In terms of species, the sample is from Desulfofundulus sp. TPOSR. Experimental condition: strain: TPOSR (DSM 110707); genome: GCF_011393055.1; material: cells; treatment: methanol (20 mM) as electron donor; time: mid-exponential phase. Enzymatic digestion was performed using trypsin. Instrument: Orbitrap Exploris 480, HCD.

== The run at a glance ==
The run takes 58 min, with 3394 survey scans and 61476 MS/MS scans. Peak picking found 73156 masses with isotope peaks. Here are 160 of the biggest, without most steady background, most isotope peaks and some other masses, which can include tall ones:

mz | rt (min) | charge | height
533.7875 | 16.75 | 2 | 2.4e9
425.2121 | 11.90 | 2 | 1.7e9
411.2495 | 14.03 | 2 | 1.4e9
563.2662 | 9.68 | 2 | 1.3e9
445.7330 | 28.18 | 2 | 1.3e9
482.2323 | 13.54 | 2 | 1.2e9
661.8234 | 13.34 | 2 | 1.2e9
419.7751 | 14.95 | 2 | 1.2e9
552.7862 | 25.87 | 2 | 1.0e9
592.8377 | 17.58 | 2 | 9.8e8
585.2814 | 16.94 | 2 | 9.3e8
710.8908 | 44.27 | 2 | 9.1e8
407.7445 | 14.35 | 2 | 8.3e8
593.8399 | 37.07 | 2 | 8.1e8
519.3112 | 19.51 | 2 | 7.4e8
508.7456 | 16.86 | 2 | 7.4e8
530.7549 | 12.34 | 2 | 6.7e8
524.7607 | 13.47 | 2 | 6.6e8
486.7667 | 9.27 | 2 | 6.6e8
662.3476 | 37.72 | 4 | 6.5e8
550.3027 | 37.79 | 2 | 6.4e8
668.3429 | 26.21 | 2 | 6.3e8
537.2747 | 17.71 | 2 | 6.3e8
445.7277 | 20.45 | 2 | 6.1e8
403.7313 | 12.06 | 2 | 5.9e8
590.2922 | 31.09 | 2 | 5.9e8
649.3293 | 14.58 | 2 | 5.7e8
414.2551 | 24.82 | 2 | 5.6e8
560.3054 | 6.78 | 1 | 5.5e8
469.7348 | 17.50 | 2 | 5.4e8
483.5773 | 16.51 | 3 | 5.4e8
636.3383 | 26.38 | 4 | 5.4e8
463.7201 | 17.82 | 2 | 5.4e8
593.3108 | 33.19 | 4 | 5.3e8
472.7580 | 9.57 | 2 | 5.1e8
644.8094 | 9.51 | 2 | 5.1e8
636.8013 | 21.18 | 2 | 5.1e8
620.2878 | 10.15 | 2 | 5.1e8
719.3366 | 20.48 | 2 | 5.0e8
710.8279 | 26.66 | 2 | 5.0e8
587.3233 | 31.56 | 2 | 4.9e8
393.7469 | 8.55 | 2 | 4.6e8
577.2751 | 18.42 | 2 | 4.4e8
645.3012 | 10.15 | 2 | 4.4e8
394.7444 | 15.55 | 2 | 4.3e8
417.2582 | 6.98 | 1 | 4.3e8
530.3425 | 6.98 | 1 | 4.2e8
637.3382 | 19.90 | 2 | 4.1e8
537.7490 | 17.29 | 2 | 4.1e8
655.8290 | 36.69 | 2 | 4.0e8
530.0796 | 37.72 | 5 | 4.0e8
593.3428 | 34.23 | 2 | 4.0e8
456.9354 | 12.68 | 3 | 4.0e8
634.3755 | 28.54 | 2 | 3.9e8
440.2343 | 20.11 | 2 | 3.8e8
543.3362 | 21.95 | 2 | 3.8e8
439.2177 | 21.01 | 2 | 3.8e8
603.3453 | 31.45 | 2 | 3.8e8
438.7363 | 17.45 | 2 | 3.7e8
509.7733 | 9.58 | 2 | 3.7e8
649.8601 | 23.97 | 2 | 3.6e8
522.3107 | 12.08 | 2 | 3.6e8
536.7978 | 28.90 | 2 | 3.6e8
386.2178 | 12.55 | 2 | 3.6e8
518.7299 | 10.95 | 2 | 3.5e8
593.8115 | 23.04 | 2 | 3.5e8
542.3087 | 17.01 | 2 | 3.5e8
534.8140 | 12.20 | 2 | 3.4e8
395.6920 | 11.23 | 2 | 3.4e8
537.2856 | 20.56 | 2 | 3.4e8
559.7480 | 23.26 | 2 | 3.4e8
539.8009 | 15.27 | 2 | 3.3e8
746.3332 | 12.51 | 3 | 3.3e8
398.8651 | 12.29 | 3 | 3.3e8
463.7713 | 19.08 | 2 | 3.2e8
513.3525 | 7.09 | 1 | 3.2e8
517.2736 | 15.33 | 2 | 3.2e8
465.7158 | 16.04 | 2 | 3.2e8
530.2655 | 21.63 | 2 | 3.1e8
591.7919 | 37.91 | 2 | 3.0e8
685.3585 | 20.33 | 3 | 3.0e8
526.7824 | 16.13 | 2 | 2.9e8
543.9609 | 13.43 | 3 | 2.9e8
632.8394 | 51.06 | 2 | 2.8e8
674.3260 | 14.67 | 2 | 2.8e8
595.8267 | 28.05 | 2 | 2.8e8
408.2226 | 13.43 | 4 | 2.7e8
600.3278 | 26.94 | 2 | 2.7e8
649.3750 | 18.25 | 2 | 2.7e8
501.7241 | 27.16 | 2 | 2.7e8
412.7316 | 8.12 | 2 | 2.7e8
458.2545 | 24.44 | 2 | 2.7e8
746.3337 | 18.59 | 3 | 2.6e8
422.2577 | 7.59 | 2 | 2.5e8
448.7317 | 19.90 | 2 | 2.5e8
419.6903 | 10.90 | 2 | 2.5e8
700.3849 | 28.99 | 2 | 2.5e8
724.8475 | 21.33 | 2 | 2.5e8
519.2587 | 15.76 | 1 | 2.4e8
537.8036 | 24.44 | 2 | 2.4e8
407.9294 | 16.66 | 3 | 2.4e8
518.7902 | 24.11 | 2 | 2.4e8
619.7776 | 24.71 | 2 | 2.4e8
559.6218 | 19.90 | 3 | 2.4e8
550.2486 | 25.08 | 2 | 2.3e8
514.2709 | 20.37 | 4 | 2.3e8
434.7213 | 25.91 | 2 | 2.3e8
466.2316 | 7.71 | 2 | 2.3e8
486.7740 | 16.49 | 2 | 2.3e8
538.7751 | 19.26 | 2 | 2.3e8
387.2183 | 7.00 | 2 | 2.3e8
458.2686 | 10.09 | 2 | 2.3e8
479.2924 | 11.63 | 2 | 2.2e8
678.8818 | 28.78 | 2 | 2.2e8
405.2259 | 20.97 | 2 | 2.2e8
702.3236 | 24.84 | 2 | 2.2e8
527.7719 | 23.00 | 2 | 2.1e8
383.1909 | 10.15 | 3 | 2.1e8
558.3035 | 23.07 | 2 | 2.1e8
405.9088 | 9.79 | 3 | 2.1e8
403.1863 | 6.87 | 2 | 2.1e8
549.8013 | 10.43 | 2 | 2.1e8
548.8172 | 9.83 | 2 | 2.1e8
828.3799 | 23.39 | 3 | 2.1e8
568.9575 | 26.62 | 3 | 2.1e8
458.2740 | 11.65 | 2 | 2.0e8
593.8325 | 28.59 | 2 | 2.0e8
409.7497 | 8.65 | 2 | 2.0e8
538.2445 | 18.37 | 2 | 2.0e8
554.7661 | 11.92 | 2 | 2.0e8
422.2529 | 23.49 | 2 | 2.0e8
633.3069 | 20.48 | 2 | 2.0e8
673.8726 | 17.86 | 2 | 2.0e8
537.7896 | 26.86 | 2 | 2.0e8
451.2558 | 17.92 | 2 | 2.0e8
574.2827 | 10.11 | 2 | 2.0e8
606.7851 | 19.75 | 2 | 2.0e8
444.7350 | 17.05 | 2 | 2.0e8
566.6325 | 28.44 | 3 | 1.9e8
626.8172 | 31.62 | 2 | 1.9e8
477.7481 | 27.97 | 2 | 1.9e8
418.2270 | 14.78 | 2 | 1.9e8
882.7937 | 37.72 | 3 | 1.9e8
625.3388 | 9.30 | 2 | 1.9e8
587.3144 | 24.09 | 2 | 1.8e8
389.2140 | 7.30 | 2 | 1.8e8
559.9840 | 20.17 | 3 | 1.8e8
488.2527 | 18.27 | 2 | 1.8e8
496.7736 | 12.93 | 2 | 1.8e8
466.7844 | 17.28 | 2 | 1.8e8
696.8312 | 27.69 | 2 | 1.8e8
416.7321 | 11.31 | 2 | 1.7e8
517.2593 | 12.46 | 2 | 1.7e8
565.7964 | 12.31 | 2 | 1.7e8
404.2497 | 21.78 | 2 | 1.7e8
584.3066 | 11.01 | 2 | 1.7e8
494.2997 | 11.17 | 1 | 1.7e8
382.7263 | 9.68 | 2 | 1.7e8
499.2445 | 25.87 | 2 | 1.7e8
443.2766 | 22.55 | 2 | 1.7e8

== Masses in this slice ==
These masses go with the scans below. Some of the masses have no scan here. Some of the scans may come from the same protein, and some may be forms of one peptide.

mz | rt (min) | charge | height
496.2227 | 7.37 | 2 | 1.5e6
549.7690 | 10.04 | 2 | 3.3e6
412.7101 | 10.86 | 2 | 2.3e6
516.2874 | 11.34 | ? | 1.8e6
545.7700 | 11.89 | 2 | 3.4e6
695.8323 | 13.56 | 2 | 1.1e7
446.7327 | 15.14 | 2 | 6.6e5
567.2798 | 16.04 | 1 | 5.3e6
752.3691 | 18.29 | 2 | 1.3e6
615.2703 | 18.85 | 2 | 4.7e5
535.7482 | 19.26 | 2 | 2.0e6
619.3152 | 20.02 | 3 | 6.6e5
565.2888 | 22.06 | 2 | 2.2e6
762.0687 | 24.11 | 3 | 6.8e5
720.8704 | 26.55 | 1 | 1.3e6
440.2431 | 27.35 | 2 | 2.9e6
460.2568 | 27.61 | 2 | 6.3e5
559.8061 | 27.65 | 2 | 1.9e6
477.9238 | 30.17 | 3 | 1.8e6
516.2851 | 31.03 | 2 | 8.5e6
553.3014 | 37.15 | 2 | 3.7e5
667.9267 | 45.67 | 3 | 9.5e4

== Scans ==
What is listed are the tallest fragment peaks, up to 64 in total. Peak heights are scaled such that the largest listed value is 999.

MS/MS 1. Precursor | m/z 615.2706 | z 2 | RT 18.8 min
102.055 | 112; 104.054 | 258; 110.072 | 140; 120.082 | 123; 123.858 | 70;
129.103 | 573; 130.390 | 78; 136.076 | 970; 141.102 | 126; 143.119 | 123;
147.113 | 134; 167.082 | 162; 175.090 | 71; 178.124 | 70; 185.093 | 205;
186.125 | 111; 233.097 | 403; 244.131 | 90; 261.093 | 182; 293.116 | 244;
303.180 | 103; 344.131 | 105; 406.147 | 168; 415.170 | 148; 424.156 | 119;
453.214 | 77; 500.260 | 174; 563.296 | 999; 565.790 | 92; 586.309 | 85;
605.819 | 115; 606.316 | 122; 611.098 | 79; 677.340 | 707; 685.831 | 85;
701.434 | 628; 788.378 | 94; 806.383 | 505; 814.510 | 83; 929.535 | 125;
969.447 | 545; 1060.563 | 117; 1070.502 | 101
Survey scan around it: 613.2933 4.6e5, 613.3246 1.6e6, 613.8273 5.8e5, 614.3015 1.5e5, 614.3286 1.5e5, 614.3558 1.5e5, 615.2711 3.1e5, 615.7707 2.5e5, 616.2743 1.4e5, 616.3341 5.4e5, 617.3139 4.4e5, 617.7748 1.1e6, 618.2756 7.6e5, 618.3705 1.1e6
Peak annotations: {"303.18": "y3 +RGA", "563.30": "y5 +PY", "677.34": "y6 +N", "806.38": "y7 +E", "969.45": "y8 +Y", "261.09": "b2 +EM", "424.16": "b3 +Y", "788.38": "y7-H2O", "406.15": "b3-H2O", "102.06": "a1", "233.10": "a2", "293.12": "int YE", "104.05": "imm. M", "136.08": "imm. Y"}
Hits:
1. EMYENPYRGA, probability 99%

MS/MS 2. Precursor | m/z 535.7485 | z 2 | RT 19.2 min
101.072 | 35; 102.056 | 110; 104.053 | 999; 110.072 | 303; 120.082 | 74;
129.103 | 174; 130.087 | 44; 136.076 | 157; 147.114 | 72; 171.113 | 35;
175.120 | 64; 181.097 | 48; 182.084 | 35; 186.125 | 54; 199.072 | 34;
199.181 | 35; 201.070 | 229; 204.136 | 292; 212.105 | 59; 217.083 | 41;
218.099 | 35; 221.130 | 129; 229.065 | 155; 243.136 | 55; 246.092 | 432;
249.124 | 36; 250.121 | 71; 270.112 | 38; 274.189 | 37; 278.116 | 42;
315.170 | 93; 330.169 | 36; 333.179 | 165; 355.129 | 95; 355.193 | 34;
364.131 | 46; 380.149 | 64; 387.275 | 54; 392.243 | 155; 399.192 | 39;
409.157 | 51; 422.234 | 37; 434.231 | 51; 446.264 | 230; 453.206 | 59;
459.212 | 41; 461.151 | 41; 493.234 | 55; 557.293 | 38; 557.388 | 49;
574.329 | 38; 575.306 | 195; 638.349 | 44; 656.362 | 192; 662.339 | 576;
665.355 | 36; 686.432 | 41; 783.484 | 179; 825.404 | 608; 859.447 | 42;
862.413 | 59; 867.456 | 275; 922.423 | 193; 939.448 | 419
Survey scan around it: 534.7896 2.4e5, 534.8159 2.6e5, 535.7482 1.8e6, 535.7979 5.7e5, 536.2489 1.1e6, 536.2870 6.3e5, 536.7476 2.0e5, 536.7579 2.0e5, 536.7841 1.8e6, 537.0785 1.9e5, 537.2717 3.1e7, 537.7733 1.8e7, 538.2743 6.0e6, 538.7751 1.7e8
Peak annotations: {"147.11": "y1 +K", "204.14": "y2 +G", "333.18": "y3 +E", "446.26": "y4 +L", "575.31": "y5 +E", "662.34": "y6 +S", "825.40": "y7 +Y", "939.45": "y8 +N", "246.09": "b2 +MN", "409.16": "b3 +Y", "129.10": "y1-H2O", "130.09": "y1-NH3", "186.13": "y2-H2O", "315.17": "y3-H2O", "557.29": "y5-H2O", "922.42": "y8-NH3", "229.07": "b2-NH3", "218.10": "a2", "199.07": "int SE-H2O", "217.08": "int SE", "243.14": "int EL", "250.12": "int NY-CO", "278.12": "int NY", "330.17": "int SEL", "380.15": "int YSE", "459.21": "int SELE", "493.23": "int YSEL", "102.06": "imm. E", "104.05": "imm. M", "136.08": "imm. Y"}
Hits:
1. MNYSELEGK, probability 99%

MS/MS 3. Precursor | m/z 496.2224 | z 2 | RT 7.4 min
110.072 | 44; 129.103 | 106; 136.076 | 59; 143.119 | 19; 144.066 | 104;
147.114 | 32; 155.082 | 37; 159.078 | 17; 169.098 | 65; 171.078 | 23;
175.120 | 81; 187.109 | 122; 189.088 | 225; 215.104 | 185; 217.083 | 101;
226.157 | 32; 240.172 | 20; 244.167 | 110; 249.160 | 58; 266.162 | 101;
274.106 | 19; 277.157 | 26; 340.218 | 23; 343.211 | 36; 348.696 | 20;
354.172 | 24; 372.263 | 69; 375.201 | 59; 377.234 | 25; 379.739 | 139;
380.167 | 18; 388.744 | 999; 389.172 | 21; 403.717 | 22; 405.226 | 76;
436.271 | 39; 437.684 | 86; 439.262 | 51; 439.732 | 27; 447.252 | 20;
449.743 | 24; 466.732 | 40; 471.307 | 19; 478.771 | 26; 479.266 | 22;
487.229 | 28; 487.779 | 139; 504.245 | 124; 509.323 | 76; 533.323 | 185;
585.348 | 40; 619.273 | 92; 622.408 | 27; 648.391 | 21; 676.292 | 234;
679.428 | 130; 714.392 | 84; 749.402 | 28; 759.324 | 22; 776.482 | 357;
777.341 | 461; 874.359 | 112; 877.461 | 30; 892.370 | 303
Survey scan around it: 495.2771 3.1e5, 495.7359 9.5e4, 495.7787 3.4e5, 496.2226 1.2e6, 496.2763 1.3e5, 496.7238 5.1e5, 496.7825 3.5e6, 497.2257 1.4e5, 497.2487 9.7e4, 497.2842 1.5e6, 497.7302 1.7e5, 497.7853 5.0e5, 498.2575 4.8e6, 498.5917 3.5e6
Peak annotations: {"175.12": "y1 +R", "375.20": "y3 +AE", "504.25": "y4 +E", "619.27": "y5 +D", "676.29": "y6 +G", "777.34": "y7 +T", "389.17": "y7 2+", "892.37": "y8 +D", "215.10": "b2 +VD", "759.32": "y7-H2O", "380.17": "y7-H2O 2+", "874.36": "y8-H2O", "437.68": "y8-H2O 2+", "187.11": "a2", "274.11": "int DTG"}
Hits:
1. VDTGDEAER, probability 99%

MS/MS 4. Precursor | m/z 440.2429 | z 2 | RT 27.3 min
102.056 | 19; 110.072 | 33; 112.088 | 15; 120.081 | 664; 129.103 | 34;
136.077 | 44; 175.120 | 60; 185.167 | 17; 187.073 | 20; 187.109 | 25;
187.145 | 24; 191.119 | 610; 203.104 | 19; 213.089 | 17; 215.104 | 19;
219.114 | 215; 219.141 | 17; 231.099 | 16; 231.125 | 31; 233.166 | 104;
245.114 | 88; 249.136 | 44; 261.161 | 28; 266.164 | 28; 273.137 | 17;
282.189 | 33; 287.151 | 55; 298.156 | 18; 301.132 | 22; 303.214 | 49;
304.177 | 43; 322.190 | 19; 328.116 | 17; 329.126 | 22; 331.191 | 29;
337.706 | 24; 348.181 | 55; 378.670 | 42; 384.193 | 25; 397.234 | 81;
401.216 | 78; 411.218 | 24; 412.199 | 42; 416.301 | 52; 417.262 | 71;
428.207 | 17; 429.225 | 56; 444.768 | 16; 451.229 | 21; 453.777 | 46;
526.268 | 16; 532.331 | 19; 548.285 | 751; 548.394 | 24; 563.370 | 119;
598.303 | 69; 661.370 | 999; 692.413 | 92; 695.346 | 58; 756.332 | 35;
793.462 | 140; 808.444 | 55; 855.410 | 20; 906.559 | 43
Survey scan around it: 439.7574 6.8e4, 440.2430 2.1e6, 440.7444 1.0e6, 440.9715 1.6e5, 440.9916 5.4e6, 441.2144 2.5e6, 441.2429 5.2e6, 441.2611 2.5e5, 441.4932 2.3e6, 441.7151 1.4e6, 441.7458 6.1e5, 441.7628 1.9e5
Peak annotations: {"245.11": "y2 +PE", "401.22": "y3 +R", "548.29": "y4 +F", "661.37": "y5 +I", "331.19": "y5 2+", "808.44": "y6 +F", "219.11": "b2 +AF", "384.19": "y3-NH3", "191.12": "a2", "233.17": "int FI-CO", "261.16": "int FI", "304.18": "int FR", "417.26": "int IFR", "102.06": "imm. E", "112.09": "imm. R-NH3", "120.08": "imm. F"}
Hits:
1. AFIFRPE, probability 98%

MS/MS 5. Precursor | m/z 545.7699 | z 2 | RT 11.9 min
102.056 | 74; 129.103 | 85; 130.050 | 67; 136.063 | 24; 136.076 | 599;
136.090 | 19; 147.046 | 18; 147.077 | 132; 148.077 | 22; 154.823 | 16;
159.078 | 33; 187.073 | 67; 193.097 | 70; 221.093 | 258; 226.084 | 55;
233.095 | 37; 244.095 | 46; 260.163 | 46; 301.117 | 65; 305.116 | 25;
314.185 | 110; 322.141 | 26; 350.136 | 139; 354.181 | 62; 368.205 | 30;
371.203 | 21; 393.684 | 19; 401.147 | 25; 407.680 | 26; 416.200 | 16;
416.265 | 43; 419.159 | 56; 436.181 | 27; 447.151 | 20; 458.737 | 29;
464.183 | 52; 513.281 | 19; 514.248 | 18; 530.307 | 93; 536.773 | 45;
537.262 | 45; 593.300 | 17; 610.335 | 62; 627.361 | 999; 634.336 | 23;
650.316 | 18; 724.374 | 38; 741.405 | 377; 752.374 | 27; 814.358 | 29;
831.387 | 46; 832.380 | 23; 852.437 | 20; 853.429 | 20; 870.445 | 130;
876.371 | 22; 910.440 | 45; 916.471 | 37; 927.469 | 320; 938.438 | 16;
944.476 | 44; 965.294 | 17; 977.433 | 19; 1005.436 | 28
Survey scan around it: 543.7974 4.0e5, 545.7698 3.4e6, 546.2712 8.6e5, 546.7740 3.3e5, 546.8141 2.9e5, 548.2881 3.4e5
Peak annotations: {"147.08": "y1 +Q", "260.16": "y2 +L", "416.27": "y3 +R", "530.31": "y4 +N", "627.36": "y5 +P", "314.19": "y5 2+", "741.41": "y6 +N", "371.20": "y6 2+", "870.45": "y7 +E", "927.47": "y8 +G", "221.09": "b2 +YG", "350.14": "b3 +E", "464.18": "b4 +N", "831.39": "b7 +PNR", "416.20": "b7 2+", "944.48": "b8 +L", "130.05": "y1-NH3", "513.28": "y4-NH3", "610.34": "y5-NH3", "724.37": "y6-NH3", "852.44": "y7-H2O", "853.43": "y7-NH3", "910.44": "y8-NH3", "447.15": "b4-NH3", "814.36": "b7-NH3", "407.68": "b7-NH3 2+", "193.10": "a2", "322.14": "a3", "916.47": "a8", "536.77": "prec-H2O 2+", "537.26": "prec-NH3 2+", "159.08": "int GE-CO", "187.07": "int GE", "226.08": "int EN-H2O", "244.10": "int EN", "301.12": "int GEN", "368.21": "int PNR", "102.06": "imm. E", "136.08": "imm. Y"}
Hits:
1. YGENPNRLQ, probability 99%

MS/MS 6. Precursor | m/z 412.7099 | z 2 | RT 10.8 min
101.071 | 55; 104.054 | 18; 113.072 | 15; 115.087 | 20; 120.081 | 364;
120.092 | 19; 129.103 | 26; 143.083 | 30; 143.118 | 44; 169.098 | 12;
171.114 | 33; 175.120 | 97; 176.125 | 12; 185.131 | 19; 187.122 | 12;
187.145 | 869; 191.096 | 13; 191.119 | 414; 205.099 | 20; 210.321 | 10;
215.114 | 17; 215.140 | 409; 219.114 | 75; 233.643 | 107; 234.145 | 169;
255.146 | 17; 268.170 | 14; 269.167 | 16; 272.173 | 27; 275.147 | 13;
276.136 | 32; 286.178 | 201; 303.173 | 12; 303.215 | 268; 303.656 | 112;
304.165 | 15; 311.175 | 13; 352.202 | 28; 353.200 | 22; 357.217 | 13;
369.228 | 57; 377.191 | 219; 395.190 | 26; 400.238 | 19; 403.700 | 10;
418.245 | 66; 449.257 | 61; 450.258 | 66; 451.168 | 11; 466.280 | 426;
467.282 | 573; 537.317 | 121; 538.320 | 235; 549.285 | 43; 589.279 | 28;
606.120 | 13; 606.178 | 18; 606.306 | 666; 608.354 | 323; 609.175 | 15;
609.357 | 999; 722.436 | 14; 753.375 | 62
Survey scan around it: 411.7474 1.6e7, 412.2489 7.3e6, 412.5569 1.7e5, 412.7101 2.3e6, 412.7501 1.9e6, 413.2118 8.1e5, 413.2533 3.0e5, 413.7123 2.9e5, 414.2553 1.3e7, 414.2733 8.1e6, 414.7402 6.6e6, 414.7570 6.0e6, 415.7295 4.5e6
Peak annotations: {"175.12": "y1 +R", "303.22": "y2 +K", "418.25": "y3 +D", "549.29": "y4 +M", "275.15": "y4 2+", "606.31": "y5 +G", "303.66": "y5 2+", "753.38": "y6 +F", "377.19": "y6 2+", "219.11": "b2 +AF", "276.14": "b3 +G", "589.28": "y5-NH3", "191.12": "a2", "403.70": "prec-H2O 2+", "451.17": "int FGMD", "104.05": "imm. M", "120.08": "imm. F", "176.13": "y1 iso1"}
Hits:
1. AFGMDKR, probability 99%

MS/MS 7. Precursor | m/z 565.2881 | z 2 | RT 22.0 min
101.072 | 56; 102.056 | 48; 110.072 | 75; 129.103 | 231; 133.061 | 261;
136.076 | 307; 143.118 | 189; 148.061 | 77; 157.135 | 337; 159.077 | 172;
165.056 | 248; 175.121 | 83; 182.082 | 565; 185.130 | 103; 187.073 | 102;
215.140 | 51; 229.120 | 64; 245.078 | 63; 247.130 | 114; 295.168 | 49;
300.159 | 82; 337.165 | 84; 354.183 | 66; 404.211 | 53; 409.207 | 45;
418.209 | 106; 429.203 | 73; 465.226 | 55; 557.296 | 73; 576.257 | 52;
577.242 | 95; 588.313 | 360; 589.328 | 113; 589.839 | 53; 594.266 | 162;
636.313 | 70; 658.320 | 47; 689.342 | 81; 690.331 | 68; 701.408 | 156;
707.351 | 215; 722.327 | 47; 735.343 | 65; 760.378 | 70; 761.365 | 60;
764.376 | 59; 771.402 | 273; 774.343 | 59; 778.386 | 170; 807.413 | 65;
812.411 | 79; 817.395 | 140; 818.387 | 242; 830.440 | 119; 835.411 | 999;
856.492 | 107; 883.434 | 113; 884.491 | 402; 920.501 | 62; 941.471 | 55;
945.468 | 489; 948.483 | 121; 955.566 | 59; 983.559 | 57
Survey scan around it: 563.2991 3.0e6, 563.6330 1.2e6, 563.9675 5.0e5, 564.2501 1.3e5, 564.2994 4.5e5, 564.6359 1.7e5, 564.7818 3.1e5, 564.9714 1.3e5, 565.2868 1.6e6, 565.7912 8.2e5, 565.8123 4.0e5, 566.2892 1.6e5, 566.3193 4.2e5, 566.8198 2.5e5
Peak annotations: {"182.08": "y1 +Y", "295.17": "y2 +I", "337.17": "b3 +QAH", "465.23": "b4 +Q", "594.27": "b5 +E", "707.35": "b6 +L", "354.18": "b6 2+", "778.39": "b7 +A", "835.41": "b8 +G", "418.21": "b8 2+", "948.48": "b9 +I", "576.26": "b5-H2O", "577.24": "b5-NH3", "689.34": "b6-H2O", "690.33": "b6-NH3", "760.38": "b7-H2O", "761.37": "b7-NH3", "817.40": "b8-H2O", "818.39": "b8-NH3", "409.21": "b8-H2O 2+", "101.07": "a1", "807.41": "a8", "920.50": "a9", "157.14": "int LA-CO", "185.13": "int LA", "102.06": "imm. E", "110.07": "imm. H", "136.08": "imm. Y"}
Hits:
1. QAHQELAGIY, probability 99%

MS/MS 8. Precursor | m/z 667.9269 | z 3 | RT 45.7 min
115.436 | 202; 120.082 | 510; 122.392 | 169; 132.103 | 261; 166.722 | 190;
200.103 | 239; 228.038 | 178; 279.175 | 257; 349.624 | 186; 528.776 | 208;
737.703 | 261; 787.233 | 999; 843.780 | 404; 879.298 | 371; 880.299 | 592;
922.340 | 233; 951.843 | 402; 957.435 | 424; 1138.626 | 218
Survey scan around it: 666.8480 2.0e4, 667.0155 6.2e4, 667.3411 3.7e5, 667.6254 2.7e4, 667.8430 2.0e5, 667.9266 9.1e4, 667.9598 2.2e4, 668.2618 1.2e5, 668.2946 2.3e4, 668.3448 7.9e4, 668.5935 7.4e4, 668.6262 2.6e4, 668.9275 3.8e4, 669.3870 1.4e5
Peak annotations: no assignments
Hits: none found

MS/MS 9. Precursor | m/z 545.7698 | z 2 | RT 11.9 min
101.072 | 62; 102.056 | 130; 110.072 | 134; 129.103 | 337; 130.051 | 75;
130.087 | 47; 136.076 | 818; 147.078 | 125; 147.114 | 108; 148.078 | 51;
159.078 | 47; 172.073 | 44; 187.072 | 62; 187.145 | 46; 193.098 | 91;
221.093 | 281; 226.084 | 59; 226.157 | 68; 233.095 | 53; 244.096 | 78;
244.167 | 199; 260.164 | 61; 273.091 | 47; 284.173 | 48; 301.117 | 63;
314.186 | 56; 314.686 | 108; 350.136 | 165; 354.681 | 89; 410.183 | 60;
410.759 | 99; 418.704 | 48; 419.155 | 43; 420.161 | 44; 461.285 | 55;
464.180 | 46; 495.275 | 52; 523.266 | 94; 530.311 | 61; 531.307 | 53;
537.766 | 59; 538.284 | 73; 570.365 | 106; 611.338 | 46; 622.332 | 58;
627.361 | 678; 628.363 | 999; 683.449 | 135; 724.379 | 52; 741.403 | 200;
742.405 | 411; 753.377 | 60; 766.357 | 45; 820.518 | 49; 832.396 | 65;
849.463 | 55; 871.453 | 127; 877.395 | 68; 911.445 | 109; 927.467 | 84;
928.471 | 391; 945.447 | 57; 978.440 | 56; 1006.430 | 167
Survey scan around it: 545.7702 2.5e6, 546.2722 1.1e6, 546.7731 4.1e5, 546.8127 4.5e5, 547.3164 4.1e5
The same precursor as scan 5 and at about the same time. The peaks in common include that scan's b4, y1, y2, y4, y5, y5 2+, y6 and y8.
Peak annotations: {"147.08": "y1 +Q", "260.16": "y2 +L", "530.31": "y4 +NR", "627.36": "y5 +P", "314.19": "y5 2+", "741.40": "y6 +N", "927.47": "y8 +GE", "221.09": "b2 +YG", "350.14": "b3 +E", "464.18": "b4 +N", "130.05": "y1-NH3", "724.38": "y6-NH3", "193.10": "a2", "301.12": "int GEN", "101.07": "imm. Q", "102.06": "imm. E", "136.08": "imm. Y"}
Hits:
1. YGENPNRLQ, probability 99%

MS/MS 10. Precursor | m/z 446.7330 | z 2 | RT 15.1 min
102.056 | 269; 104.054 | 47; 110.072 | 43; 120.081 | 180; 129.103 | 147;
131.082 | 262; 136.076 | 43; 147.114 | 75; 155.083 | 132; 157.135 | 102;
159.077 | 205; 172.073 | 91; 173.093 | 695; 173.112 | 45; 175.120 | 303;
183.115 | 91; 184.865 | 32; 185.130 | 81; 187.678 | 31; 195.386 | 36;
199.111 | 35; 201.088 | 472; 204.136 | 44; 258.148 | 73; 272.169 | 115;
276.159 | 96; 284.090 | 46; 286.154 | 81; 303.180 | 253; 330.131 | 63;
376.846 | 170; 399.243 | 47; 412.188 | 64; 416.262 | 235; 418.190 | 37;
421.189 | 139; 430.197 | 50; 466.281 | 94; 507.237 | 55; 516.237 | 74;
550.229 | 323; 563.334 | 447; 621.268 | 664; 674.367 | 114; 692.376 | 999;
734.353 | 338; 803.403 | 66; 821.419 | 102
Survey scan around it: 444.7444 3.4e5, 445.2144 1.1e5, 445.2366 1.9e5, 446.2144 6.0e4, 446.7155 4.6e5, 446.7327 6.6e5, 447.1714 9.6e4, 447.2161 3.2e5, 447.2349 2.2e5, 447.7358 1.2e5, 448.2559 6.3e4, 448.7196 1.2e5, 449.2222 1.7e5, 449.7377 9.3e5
Peak annotations: {"175.12": "y1 +R", "303.18": "y2 +Q", "416.26": "y3 +I", "563.33": "y4 +F", "692.38": "y5 +E", "821.42": "y6 +E", "201.09": "b2 +AE", "330.13": "b3 +E", "286.15": "y2-NH3", "674.37": "y5-H2O", "803.40": "y6-H2O", "173.09": "a2", "102.06": "imm. E", "120.08": "imm. F"}
Hits:
1. AEEFIQR, probability 99%

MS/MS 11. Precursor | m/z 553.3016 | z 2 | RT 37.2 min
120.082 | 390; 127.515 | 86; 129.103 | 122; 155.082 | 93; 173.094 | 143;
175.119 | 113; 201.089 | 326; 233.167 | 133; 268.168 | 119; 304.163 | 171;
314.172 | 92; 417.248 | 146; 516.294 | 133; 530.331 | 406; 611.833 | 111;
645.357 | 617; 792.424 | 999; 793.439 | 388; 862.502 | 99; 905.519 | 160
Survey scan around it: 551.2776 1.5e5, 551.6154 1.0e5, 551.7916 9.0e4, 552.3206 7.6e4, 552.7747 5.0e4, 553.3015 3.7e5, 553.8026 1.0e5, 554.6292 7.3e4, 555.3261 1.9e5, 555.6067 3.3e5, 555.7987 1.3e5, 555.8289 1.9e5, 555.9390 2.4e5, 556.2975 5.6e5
Peak annotations: {"175.12": "y1 +R", "304.16": "y2 +E", "417.25": "y3 +I", "530.33": "y4 +L", "645.36": "y5 +D", "792.42": "y6 +F", "905.52": "y7 +I", "201.09": "b2 +EA", "314.17": "b3 +I", "173.09": "a2", "120.08": "imm. F"}
Hits:
1. EAIFDLIER, probability 99%

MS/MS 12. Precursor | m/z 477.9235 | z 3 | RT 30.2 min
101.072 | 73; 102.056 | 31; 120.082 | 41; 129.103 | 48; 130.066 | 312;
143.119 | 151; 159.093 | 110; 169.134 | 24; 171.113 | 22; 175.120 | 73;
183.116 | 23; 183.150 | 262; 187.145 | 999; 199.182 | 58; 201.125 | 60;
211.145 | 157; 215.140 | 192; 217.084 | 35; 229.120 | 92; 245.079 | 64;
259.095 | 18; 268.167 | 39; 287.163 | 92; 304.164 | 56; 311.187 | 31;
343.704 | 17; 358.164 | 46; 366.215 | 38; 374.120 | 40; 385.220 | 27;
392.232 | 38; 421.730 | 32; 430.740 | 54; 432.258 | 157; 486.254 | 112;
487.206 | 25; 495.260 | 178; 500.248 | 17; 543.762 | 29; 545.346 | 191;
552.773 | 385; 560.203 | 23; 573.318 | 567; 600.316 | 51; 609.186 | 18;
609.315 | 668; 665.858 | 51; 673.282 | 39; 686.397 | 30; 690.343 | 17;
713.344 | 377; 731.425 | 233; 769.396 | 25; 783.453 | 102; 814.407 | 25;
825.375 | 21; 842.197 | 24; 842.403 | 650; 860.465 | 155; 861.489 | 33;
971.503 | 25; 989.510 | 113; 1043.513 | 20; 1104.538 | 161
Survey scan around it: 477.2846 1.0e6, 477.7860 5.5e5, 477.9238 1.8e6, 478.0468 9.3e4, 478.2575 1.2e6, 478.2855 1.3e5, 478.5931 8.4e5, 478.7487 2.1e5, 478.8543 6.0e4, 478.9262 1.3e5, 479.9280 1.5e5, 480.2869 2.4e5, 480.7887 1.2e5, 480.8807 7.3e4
Peak annotations: {"175.12": "y1 +R", "304.16": "y2 +E", "432.26": "y3 +K", "545.35": "y4 +L", "731.43": "y5 +W", "366.22": "y5 2+", "860.47": "y6 +E", "430.74": "y6 2+", "989.51": "y7 +E", "495.26": "y7 2+", "1104.54": "y8 +D", "552.77": "y8 2+", "609.32": "y9 2+ +L", "665.86": "y10 2+ +L", "215.14": "b2 +TL", "421.73": "y6-H2O 2+", "971.50": "y7-H2O", "486.25": "y7-H2O 2+", "543.76": "y8-H2O 2+", "600.32": "y9-H2O 2+", "187.15": "a2", "201.13": "int LD-CO", "217.08": "int DE-CO", "229.12": "int LD", "245.08": "int DE", "259.10": "int EE", "358.16": "int LDE", "374.12": "int DEE", "487.21": "int LDEE", "560.20": "int DEEW", "102.06": "imm. E", "159.09": "imm. W"}
Hits:
1. TLLDEEWLKER, probability 99%

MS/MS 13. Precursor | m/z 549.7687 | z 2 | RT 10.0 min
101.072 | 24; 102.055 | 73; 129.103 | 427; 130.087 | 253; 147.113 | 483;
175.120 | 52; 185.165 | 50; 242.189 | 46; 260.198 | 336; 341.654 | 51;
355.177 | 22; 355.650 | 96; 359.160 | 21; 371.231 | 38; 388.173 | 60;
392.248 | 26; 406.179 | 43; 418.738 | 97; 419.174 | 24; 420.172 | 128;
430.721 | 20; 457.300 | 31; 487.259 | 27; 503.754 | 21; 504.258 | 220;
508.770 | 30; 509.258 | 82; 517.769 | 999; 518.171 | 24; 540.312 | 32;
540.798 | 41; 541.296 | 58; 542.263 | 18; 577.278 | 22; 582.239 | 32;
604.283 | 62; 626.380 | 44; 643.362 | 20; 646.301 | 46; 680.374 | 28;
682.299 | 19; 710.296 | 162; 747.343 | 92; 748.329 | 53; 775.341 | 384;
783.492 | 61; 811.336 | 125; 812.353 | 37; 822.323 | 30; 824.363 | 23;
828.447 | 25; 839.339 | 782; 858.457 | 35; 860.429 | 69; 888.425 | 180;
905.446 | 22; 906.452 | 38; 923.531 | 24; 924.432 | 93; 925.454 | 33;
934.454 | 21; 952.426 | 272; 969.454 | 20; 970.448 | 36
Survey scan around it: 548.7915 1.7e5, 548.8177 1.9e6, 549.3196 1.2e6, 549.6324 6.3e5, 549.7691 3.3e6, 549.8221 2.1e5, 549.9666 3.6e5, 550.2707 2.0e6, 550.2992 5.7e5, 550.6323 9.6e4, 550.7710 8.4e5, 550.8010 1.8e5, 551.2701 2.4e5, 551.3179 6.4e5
Peak annotations: {"147.11": "y1 +K", "260.20": "y2 +L", "680.37": "y5 +YQE", "418.74": "y6 2+ +R", "419.17": "b3 +M(ox)DR", "582.24": "b4 +Y", "710.30": "b5 +Q", "355.65": "b5 2+", "839.34": "b6 +E", "420.17": "b6 2+", "952.43": "b7 +L", "129.10": "y1-H2O", "130.09": "y1-NH3", "242.19": "y2-H2O", "371.23": "y3-H2O", "934.45": "y7-NH3", "355.18": "b3-CH4SO", "646.30": "b5-CH4SO", "775.34": "b6-CH4SO", "822.32": "b6-NH3", "888.43": "b7-CH4SO", "682.30": "a5", "924.43": "a7", "517.77": "prec-CH4SO 2+", "577.28": "int RYQE", "101.07": "imm. Q", "102.06": "imm. E"}
Hits:
1. M(ox)DRYQELK, probability 99%

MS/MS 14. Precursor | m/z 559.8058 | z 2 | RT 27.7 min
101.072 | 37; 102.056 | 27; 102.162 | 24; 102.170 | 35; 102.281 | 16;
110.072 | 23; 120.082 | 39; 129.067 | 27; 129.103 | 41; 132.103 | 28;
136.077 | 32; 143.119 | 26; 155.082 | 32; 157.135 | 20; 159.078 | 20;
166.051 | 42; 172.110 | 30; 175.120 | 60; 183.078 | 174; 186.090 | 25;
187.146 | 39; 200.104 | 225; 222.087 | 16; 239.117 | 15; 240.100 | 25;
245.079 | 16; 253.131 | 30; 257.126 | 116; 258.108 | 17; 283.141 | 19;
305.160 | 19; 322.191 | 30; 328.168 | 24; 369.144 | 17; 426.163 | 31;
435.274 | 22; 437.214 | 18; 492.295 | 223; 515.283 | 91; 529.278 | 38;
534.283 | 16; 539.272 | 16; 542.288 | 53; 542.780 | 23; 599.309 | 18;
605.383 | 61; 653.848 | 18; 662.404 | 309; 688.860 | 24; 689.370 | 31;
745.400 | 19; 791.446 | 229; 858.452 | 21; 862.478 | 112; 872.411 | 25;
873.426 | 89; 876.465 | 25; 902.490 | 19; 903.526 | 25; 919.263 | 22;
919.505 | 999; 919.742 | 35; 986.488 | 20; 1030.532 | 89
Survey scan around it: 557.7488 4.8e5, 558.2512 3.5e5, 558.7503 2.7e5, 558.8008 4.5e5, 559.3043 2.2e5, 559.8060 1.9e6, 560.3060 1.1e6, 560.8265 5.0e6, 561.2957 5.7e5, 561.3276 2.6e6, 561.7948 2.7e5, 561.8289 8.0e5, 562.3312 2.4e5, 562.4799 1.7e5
Peak annotations: {"175.12": "y1 +R", "322.19": "y2 +F", "435.27": "y3 +L", "492.30": "y4 +G", "605.38": "y5 +I", "662.40": "y6 +G", "791.45": "y7 +E", "862.48": "y8 +A", "919.51": "y9 +G", "200.10": "b2 +AQ", "257.13": "b3 +G", "305.16": "y2-NH3", "1030.53": "y10-NH3", "515.28": "y10-H2O 2+", "183.08": "b2-NH3", "239.12": "b3-H2O", "240.10": "b3-NH3", "172.11": "a2", "129.07": "int GA", "186.09": "int QG", "258.11": "int GAE", "101.07": "imm. Q", "102.06": "imm. E", "120.08": "imm. F"}
Hits:
1. AQGAEGIGLFR, probability 99%

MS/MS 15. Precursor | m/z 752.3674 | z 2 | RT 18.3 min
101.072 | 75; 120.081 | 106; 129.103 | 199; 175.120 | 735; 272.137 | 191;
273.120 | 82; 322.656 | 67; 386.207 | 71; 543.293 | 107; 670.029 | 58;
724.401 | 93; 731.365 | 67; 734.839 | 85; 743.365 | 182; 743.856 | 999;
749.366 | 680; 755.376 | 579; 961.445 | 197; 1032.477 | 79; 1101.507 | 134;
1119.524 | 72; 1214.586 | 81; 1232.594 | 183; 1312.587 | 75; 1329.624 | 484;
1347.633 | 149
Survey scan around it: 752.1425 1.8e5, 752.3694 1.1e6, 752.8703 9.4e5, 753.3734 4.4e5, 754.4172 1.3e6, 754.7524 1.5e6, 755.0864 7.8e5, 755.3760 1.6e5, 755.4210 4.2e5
Peak annotations: {"175.12": "y1 +R", "749.37": "y6", "961.45": "y8 +PD", "1032.48": "y9 +A", "1119.52": "y10 +S", "1232.59": "y11 +L", "1347.63": "y12 +D", "272.14": "b2 +RD", "543.29": "b5 +LSA", "755.38": "b7 +PD", "1101.51": "b10 +SMQ", "1214.59": "b11 +L", "1329.62": "b12 +D", "273.12": "y2-NH3", "386.21": "y3-NH3", "731.37": "y6-H2O", "1312.59": "b12-NH3", "743.37": "prec-H2O 2+", "743.86": "prec-NH3 2+", "101.07": "imm. Q"}
Hits:
1. RDLSAPDSMQLDR, probability 99%

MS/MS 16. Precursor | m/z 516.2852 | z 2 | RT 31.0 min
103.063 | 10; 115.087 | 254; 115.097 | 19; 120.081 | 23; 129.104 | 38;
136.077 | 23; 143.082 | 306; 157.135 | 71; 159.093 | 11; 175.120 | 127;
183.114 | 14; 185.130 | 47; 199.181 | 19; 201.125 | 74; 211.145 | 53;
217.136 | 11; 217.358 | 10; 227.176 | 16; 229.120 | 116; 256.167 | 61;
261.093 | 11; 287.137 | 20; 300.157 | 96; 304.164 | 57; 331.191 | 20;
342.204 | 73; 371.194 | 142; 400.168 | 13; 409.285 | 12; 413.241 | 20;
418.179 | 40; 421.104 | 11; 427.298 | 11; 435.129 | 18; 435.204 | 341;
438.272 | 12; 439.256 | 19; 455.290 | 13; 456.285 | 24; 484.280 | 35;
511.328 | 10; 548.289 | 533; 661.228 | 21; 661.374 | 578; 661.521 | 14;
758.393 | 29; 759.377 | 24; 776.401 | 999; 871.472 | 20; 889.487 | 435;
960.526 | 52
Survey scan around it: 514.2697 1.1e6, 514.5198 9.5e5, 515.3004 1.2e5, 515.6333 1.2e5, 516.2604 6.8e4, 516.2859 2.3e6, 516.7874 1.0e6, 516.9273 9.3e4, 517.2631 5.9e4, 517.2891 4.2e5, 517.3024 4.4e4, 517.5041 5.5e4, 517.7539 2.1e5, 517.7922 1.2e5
Peak annotations: {"175.12": "y1 +R", "304.16": "y2 +E", "435.20": "y3 +M", "548.29": "y4 +I", "661.37": "y5 +L", "331.19": "y5 2+", "776.40": "y6 +D", "889.49": "y7 +L", "960.53": "y8 +A", "143.08": "b2 +AA", "256.17": "b3 +L", "371.19": "b4 +D", "484.28": "b5 +L", "287.14": "y2-NH3", "418.18": "y3-NH3", "758.39": "y6-H2O", "759.38": "y6-NH3", "871.47": "y7-H2O", "115.09": "a2", "456.29": "a5", "157.14": "int AL-CO", "185.13": "int AL", "199.18": "int LI-CO", "201.13": "int LD-CO", "227.18": "int LI", "229.12": "int LD", "261.09": "int ME", "300.16": "int ALD", "342.20": "int LDL", "413.24": "int ALDL", "455.29": "int LDLI"}
Hits:
1. AALDLIMER, probability 99%

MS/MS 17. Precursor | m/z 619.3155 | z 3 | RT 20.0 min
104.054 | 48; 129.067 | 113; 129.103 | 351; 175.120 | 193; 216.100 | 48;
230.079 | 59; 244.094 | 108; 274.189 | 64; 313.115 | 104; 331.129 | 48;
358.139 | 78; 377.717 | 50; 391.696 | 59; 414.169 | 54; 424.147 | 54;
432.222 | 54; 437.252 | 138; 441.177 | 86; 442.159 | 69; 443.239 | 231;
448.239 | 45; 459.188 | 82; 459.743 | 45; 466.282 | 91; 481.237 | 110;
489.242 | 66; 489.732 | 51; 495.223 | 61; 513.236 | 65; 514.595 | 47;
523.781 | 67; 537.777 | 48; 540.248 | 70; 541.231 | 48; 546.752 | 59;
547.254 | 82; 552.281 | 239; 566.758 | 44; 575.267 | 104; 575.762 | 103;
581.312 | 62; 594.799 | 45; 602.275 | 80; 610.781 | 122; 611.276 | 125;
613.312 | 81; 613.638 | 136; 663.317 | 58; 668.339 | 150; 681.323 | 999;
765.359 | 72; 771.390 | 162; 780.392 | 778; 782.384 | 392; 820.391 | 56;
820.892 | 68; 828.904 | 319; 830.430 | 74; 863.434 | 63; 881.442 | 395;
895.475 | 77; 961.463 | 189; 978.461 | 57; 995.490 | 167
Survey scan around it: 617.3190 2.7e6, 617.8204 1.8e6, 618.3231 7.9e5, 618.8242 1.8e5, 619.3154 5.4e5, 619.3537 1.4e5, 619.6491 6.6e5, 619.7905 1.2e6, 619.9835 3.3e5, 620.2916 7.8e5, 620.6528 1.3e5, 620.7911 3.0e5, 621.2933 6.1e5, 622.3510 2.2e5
Peak annotations: no assignments
Hits: unknown

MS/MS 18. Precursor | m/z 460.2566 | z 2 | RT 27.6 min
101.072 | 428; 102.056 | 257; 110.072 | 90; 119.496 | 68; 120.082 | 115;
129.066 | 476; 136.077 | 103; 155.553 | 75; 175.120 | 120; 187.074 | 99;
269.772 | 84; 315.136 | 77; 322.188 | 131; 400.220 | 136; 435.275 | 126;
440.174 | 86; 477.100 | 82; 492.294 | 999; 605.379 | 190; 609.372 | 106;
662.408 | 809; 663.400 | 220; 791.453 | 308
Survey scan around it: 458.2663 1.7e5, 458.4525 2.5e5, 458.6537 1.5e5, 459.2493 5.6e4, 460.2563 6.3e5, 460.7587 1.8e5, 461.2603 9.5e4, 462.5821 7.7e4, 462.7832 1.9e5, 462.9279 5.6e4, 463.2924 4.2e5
Relative to scan 14, this peptide measures about 199.10 Da lighter. The peaks in common include scan 14's y1, y2, y3, y4, y5, y6 and y7.
Peak annotations: {"175.12": "y1 +R", "322.19": "y2 +F", "435.28": "y3 +L", "492.29": "y4 +G", "605.38": "y5 +I", "662.41": "y6 +G", "791.45": "y7 +E", "129.07": "b2 +GA", "315.14": "b4 +EG", "101.07": "a2", "187.07": "int EG", "102.06": "imm. E", "120.08": "imm. F"}
Hits:
1. GAEGIGLFR, probability 99%

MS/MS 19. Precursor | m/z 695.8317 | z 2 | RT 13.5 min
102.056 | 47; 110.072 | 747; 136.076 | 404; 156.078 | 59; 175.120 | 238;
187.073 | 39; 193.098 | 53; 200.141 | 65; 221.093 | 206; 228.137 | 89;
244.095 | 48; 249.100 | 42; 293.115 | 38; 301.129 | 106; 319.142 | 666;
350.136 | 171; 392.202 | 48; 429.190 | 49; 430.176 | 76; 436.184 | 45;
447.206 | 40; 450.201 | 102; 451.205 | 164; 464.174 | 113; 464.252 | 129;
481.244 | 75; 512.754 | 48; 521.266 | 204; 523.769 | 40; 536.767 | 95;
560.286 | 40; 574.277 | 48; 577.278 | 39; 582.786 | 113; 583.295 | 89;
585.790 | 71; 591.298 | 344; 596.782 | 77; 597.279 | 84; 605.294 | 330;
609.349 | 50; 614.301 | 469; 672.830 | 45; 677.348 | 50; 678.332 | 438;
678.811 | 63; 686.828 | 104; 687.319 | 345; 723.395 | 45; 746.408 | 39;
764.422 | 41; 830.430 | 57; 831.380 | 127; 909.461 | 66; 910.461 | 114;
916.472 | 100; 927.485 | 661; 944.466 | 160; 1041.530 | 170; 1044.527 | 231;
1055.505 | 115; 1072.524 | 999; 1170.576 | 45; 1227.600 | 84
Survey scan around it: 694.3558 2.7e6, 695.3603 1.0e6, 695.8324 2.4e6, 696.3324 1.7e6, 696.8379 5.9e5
Relative to scan 5, the neutral mass is about 300.12 Da heavier. Shared peaks include scan 5's b2, b3, b4, b7 and b8. Shifted by that mass, divided by the ion's charge: that scan's y1 to 447.21 (y3 here), y2 to 560.29 (y4 here), y4 to 830.43 (y6 here), y5 to 927.49 (y7 here), y5 2+ to 464.25 (y7 2+ here).
Peak annotations: {"319.14": "y2 +HY", "447.21": "y3 +Q", "560.29": "y4 +L", "830.43": "y6 +NR", "927.49": "y7 +P", "464.25": "y7 2+", "1041.53": "y8 +N", "521.27": "y8 2+", "1170.58": "y9 +E", "585.79": "y9 2+", "1227.60": "y10 +G", "614.30": "y10 2+", "221.09": "b2 +YG", "350.14": "b3 +E", "464.17": "b4 +N", "831.38": "b7 +PNR", "944.47": "b8 +L", "1072.52": "b9 +Q", "536.77": "b9 2+", "605.29": "b10 2+ +H", "301.13": "y2-H2O", "429.19": "y3-H2O", "430.18": "y3-NH3", "910.46": "y7-NH3", "512.75": "y8-NH3 2+", "577.28": "y9-NH3 2+", "1055.51": "b9-NH3", "596.78": "b10-NH3 2+", "193.10": "a2", "436.18": "a4", "916.47": "a8", "1044.53": "a9", "686.83": "prec-H2O 2+", "687.32": "prec-NH3 2+", "187.07": "int GE", "244.10": "int EN", "609.35": "int PNRLQ", "746.41": "int PNRLQH", "102.06": "imm. E", "110.07": "imm. H", "136.08": "imm. Y", "597.28": "b10-NH3 2+ iso1"}
Hits:
1. YGENPNRLQHY, probability 99%

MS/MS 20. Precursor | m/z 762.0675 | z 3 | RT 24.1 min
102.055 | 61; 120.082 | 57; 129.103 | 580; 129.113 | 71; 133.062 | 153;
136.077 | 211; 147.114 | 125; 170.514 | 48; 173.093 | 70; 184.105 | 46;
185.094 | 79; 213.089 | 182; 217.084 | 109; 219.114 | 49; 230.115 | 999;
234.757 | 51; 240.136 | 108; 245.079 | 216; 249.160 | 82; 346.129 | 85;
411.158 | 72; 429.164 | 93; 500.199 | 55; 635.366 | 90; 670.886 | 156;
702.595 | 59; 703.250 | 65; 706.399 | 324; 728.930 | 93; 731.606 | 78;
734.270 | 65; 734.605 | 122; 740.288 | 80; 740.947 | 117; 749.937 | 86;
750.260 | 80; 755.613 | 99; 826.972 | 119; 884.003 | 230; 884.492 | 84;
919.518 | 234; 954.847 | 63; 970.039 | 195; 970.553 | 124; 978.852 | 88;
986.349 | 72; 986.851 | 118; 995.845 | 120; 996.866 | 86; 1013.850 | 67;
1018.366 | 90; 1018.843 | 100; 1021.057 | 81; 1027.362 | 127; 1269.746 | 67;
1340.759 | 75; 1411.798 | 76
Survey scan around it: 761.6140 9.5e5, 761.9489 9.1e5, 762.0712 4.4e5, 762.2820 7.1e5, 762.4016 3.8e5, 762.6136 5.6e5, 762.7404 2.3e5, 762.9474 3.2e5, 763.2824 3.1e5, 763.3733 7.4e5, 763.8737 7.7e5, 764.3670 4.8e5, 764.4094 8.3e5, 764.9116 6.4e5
Peak annotations: {"147.11": "y1 +K", "635.37": "y12 2+", "1340.76": "y13 +A", "670.89": "y13 2+", "1411.80": "y14 +A", "706.40": "y14 2+", "826.97": "y16 2+ +QI", "884.00": "y17 2+ +N", "919.52": "y18 2+ +A", "970.04": "y19 2+ +T", "245.08": "b2 +DE", "346.13": "b3 +T", "129.10": "y1-H2O", "429.16": "b4-H2O", "500.20": "b5-H2O", "217.08": "a2", "102.06": "imm. E", "129.11": "imm. R"}
Hits:
1. DETTANQIAAGEVVERPASVVK, probability 90%

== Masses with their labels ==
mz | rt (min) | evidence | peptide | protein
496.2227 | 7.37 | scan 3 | VDTGDEAER | Acetyl-CoA carboxylase, carboxyltransferase component (A0A1M6A4P3)
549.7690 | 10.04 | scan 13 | M(ox)DRYQELK | Acetyl-CoA carboxylase, carboxyltransferase component (A0A1M6A4P3)
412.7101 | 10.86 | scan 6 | AFGMDKR | Acetyl-CoA carboxylase, carboxyltransferase component (A0A1M6A4P3)
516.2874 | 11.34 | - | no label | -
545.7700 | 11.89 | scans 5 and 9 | YGENPNRLQ | glyQ
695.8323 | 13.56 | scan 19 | YGENPNRLQHY | glyQ
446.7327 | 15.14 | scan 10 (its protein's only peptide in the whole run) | AEEFIQR | HAD-IA family hydrolase (A0A6N7IU06) (rests on one peptide)
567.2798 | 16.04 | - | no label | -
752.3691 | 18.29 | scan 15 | RDLSAPDSMQLDR | Phosphoenolpyruvate-protein phosphotransferase (A0A1M6J0X3)
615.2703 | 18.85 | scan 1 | EMYENPYRGA | Acetyl-CoA carboxylase, carboxyltransferase component (A0A1M6A4P3)
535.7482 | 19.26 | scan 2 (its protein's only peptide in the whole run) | MNYSELEGK | rho (rests on one peptide)
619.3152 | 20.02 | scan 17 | no label | -
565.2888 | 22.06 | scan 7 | QAHQELAGIY | Phosphoenolpyruvate-protein phosphotransferase (A0A1M6J0X3)
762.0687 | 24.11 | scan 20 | DETTANQIAAGEVVERPASVVK | mutL
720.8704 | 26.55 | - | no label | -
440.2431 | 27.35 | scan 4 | AFIFRPE | Phosphoenolpyruvate-protein phosphotransferase (A0A1M6J0X3)
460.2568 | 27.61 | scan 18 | GAEGIGLFR | Phosphoenolpyruvate-protein phosphotransferase (A0A1M6J0X3)
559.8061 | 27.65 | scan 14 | AQGAEGIGLFR | Phosphoenolpyruvate-protein phosphotransferase (A0A1M6J0X3)
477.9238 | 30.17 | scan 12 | TLLDEEWLKER | tRNA nucleotidyltransferase (CCA-adding enzyme) (A0A1M6HEQ0)
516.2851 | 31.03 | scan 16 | AALDLIMER | Mycofactocin maturase MftC (A0A1M6L758)
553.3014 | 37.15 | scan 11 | EAIFDLIER | Mycofactocin maturase MftC (A0A1M6L758)
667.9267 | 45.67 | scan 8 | no label | -

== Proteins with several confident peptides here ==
- Scans 1, 3, 6 and 13: 4 peptides of Acetyl-CoA carboxylase, carboxyltransferase component (SAMN02745219_00002, A0A1M6A4P3, Desulfofundulus thermosubterraneus). These scans cover residues 1-8, 60-66, 255-263 and 462-471 of its 513 residues.
- Scans 4, 7, 14, 15 and 18: 5 peptides of Phosphoenolpyruvate-protein phosphotransferase (SAMN02745219_02478, A0A1M6J0X3, Desulfofundulus thermosubterraneus). These scans cover residues 16-22, 49-58, 160-172 and 285-295 of its 575 residues.
- Scans 5, 9 and 19: 2 peptides of Glycine--tRNA ligase alpha subunit (glyQ, A0A1M6A5V3, Desulfofundulus thermosubterraneus). These scans cover residues 64-74 of its 289 residues.
- Scans 11 and 16: 2 peptides of Mycofactocin maturase MftC (SAMN02745219_03069, A0A1M6L758, Desulfofundulus thermosubterraneus). These scans cover residues 192-200 and 232-240 of its 391 residues.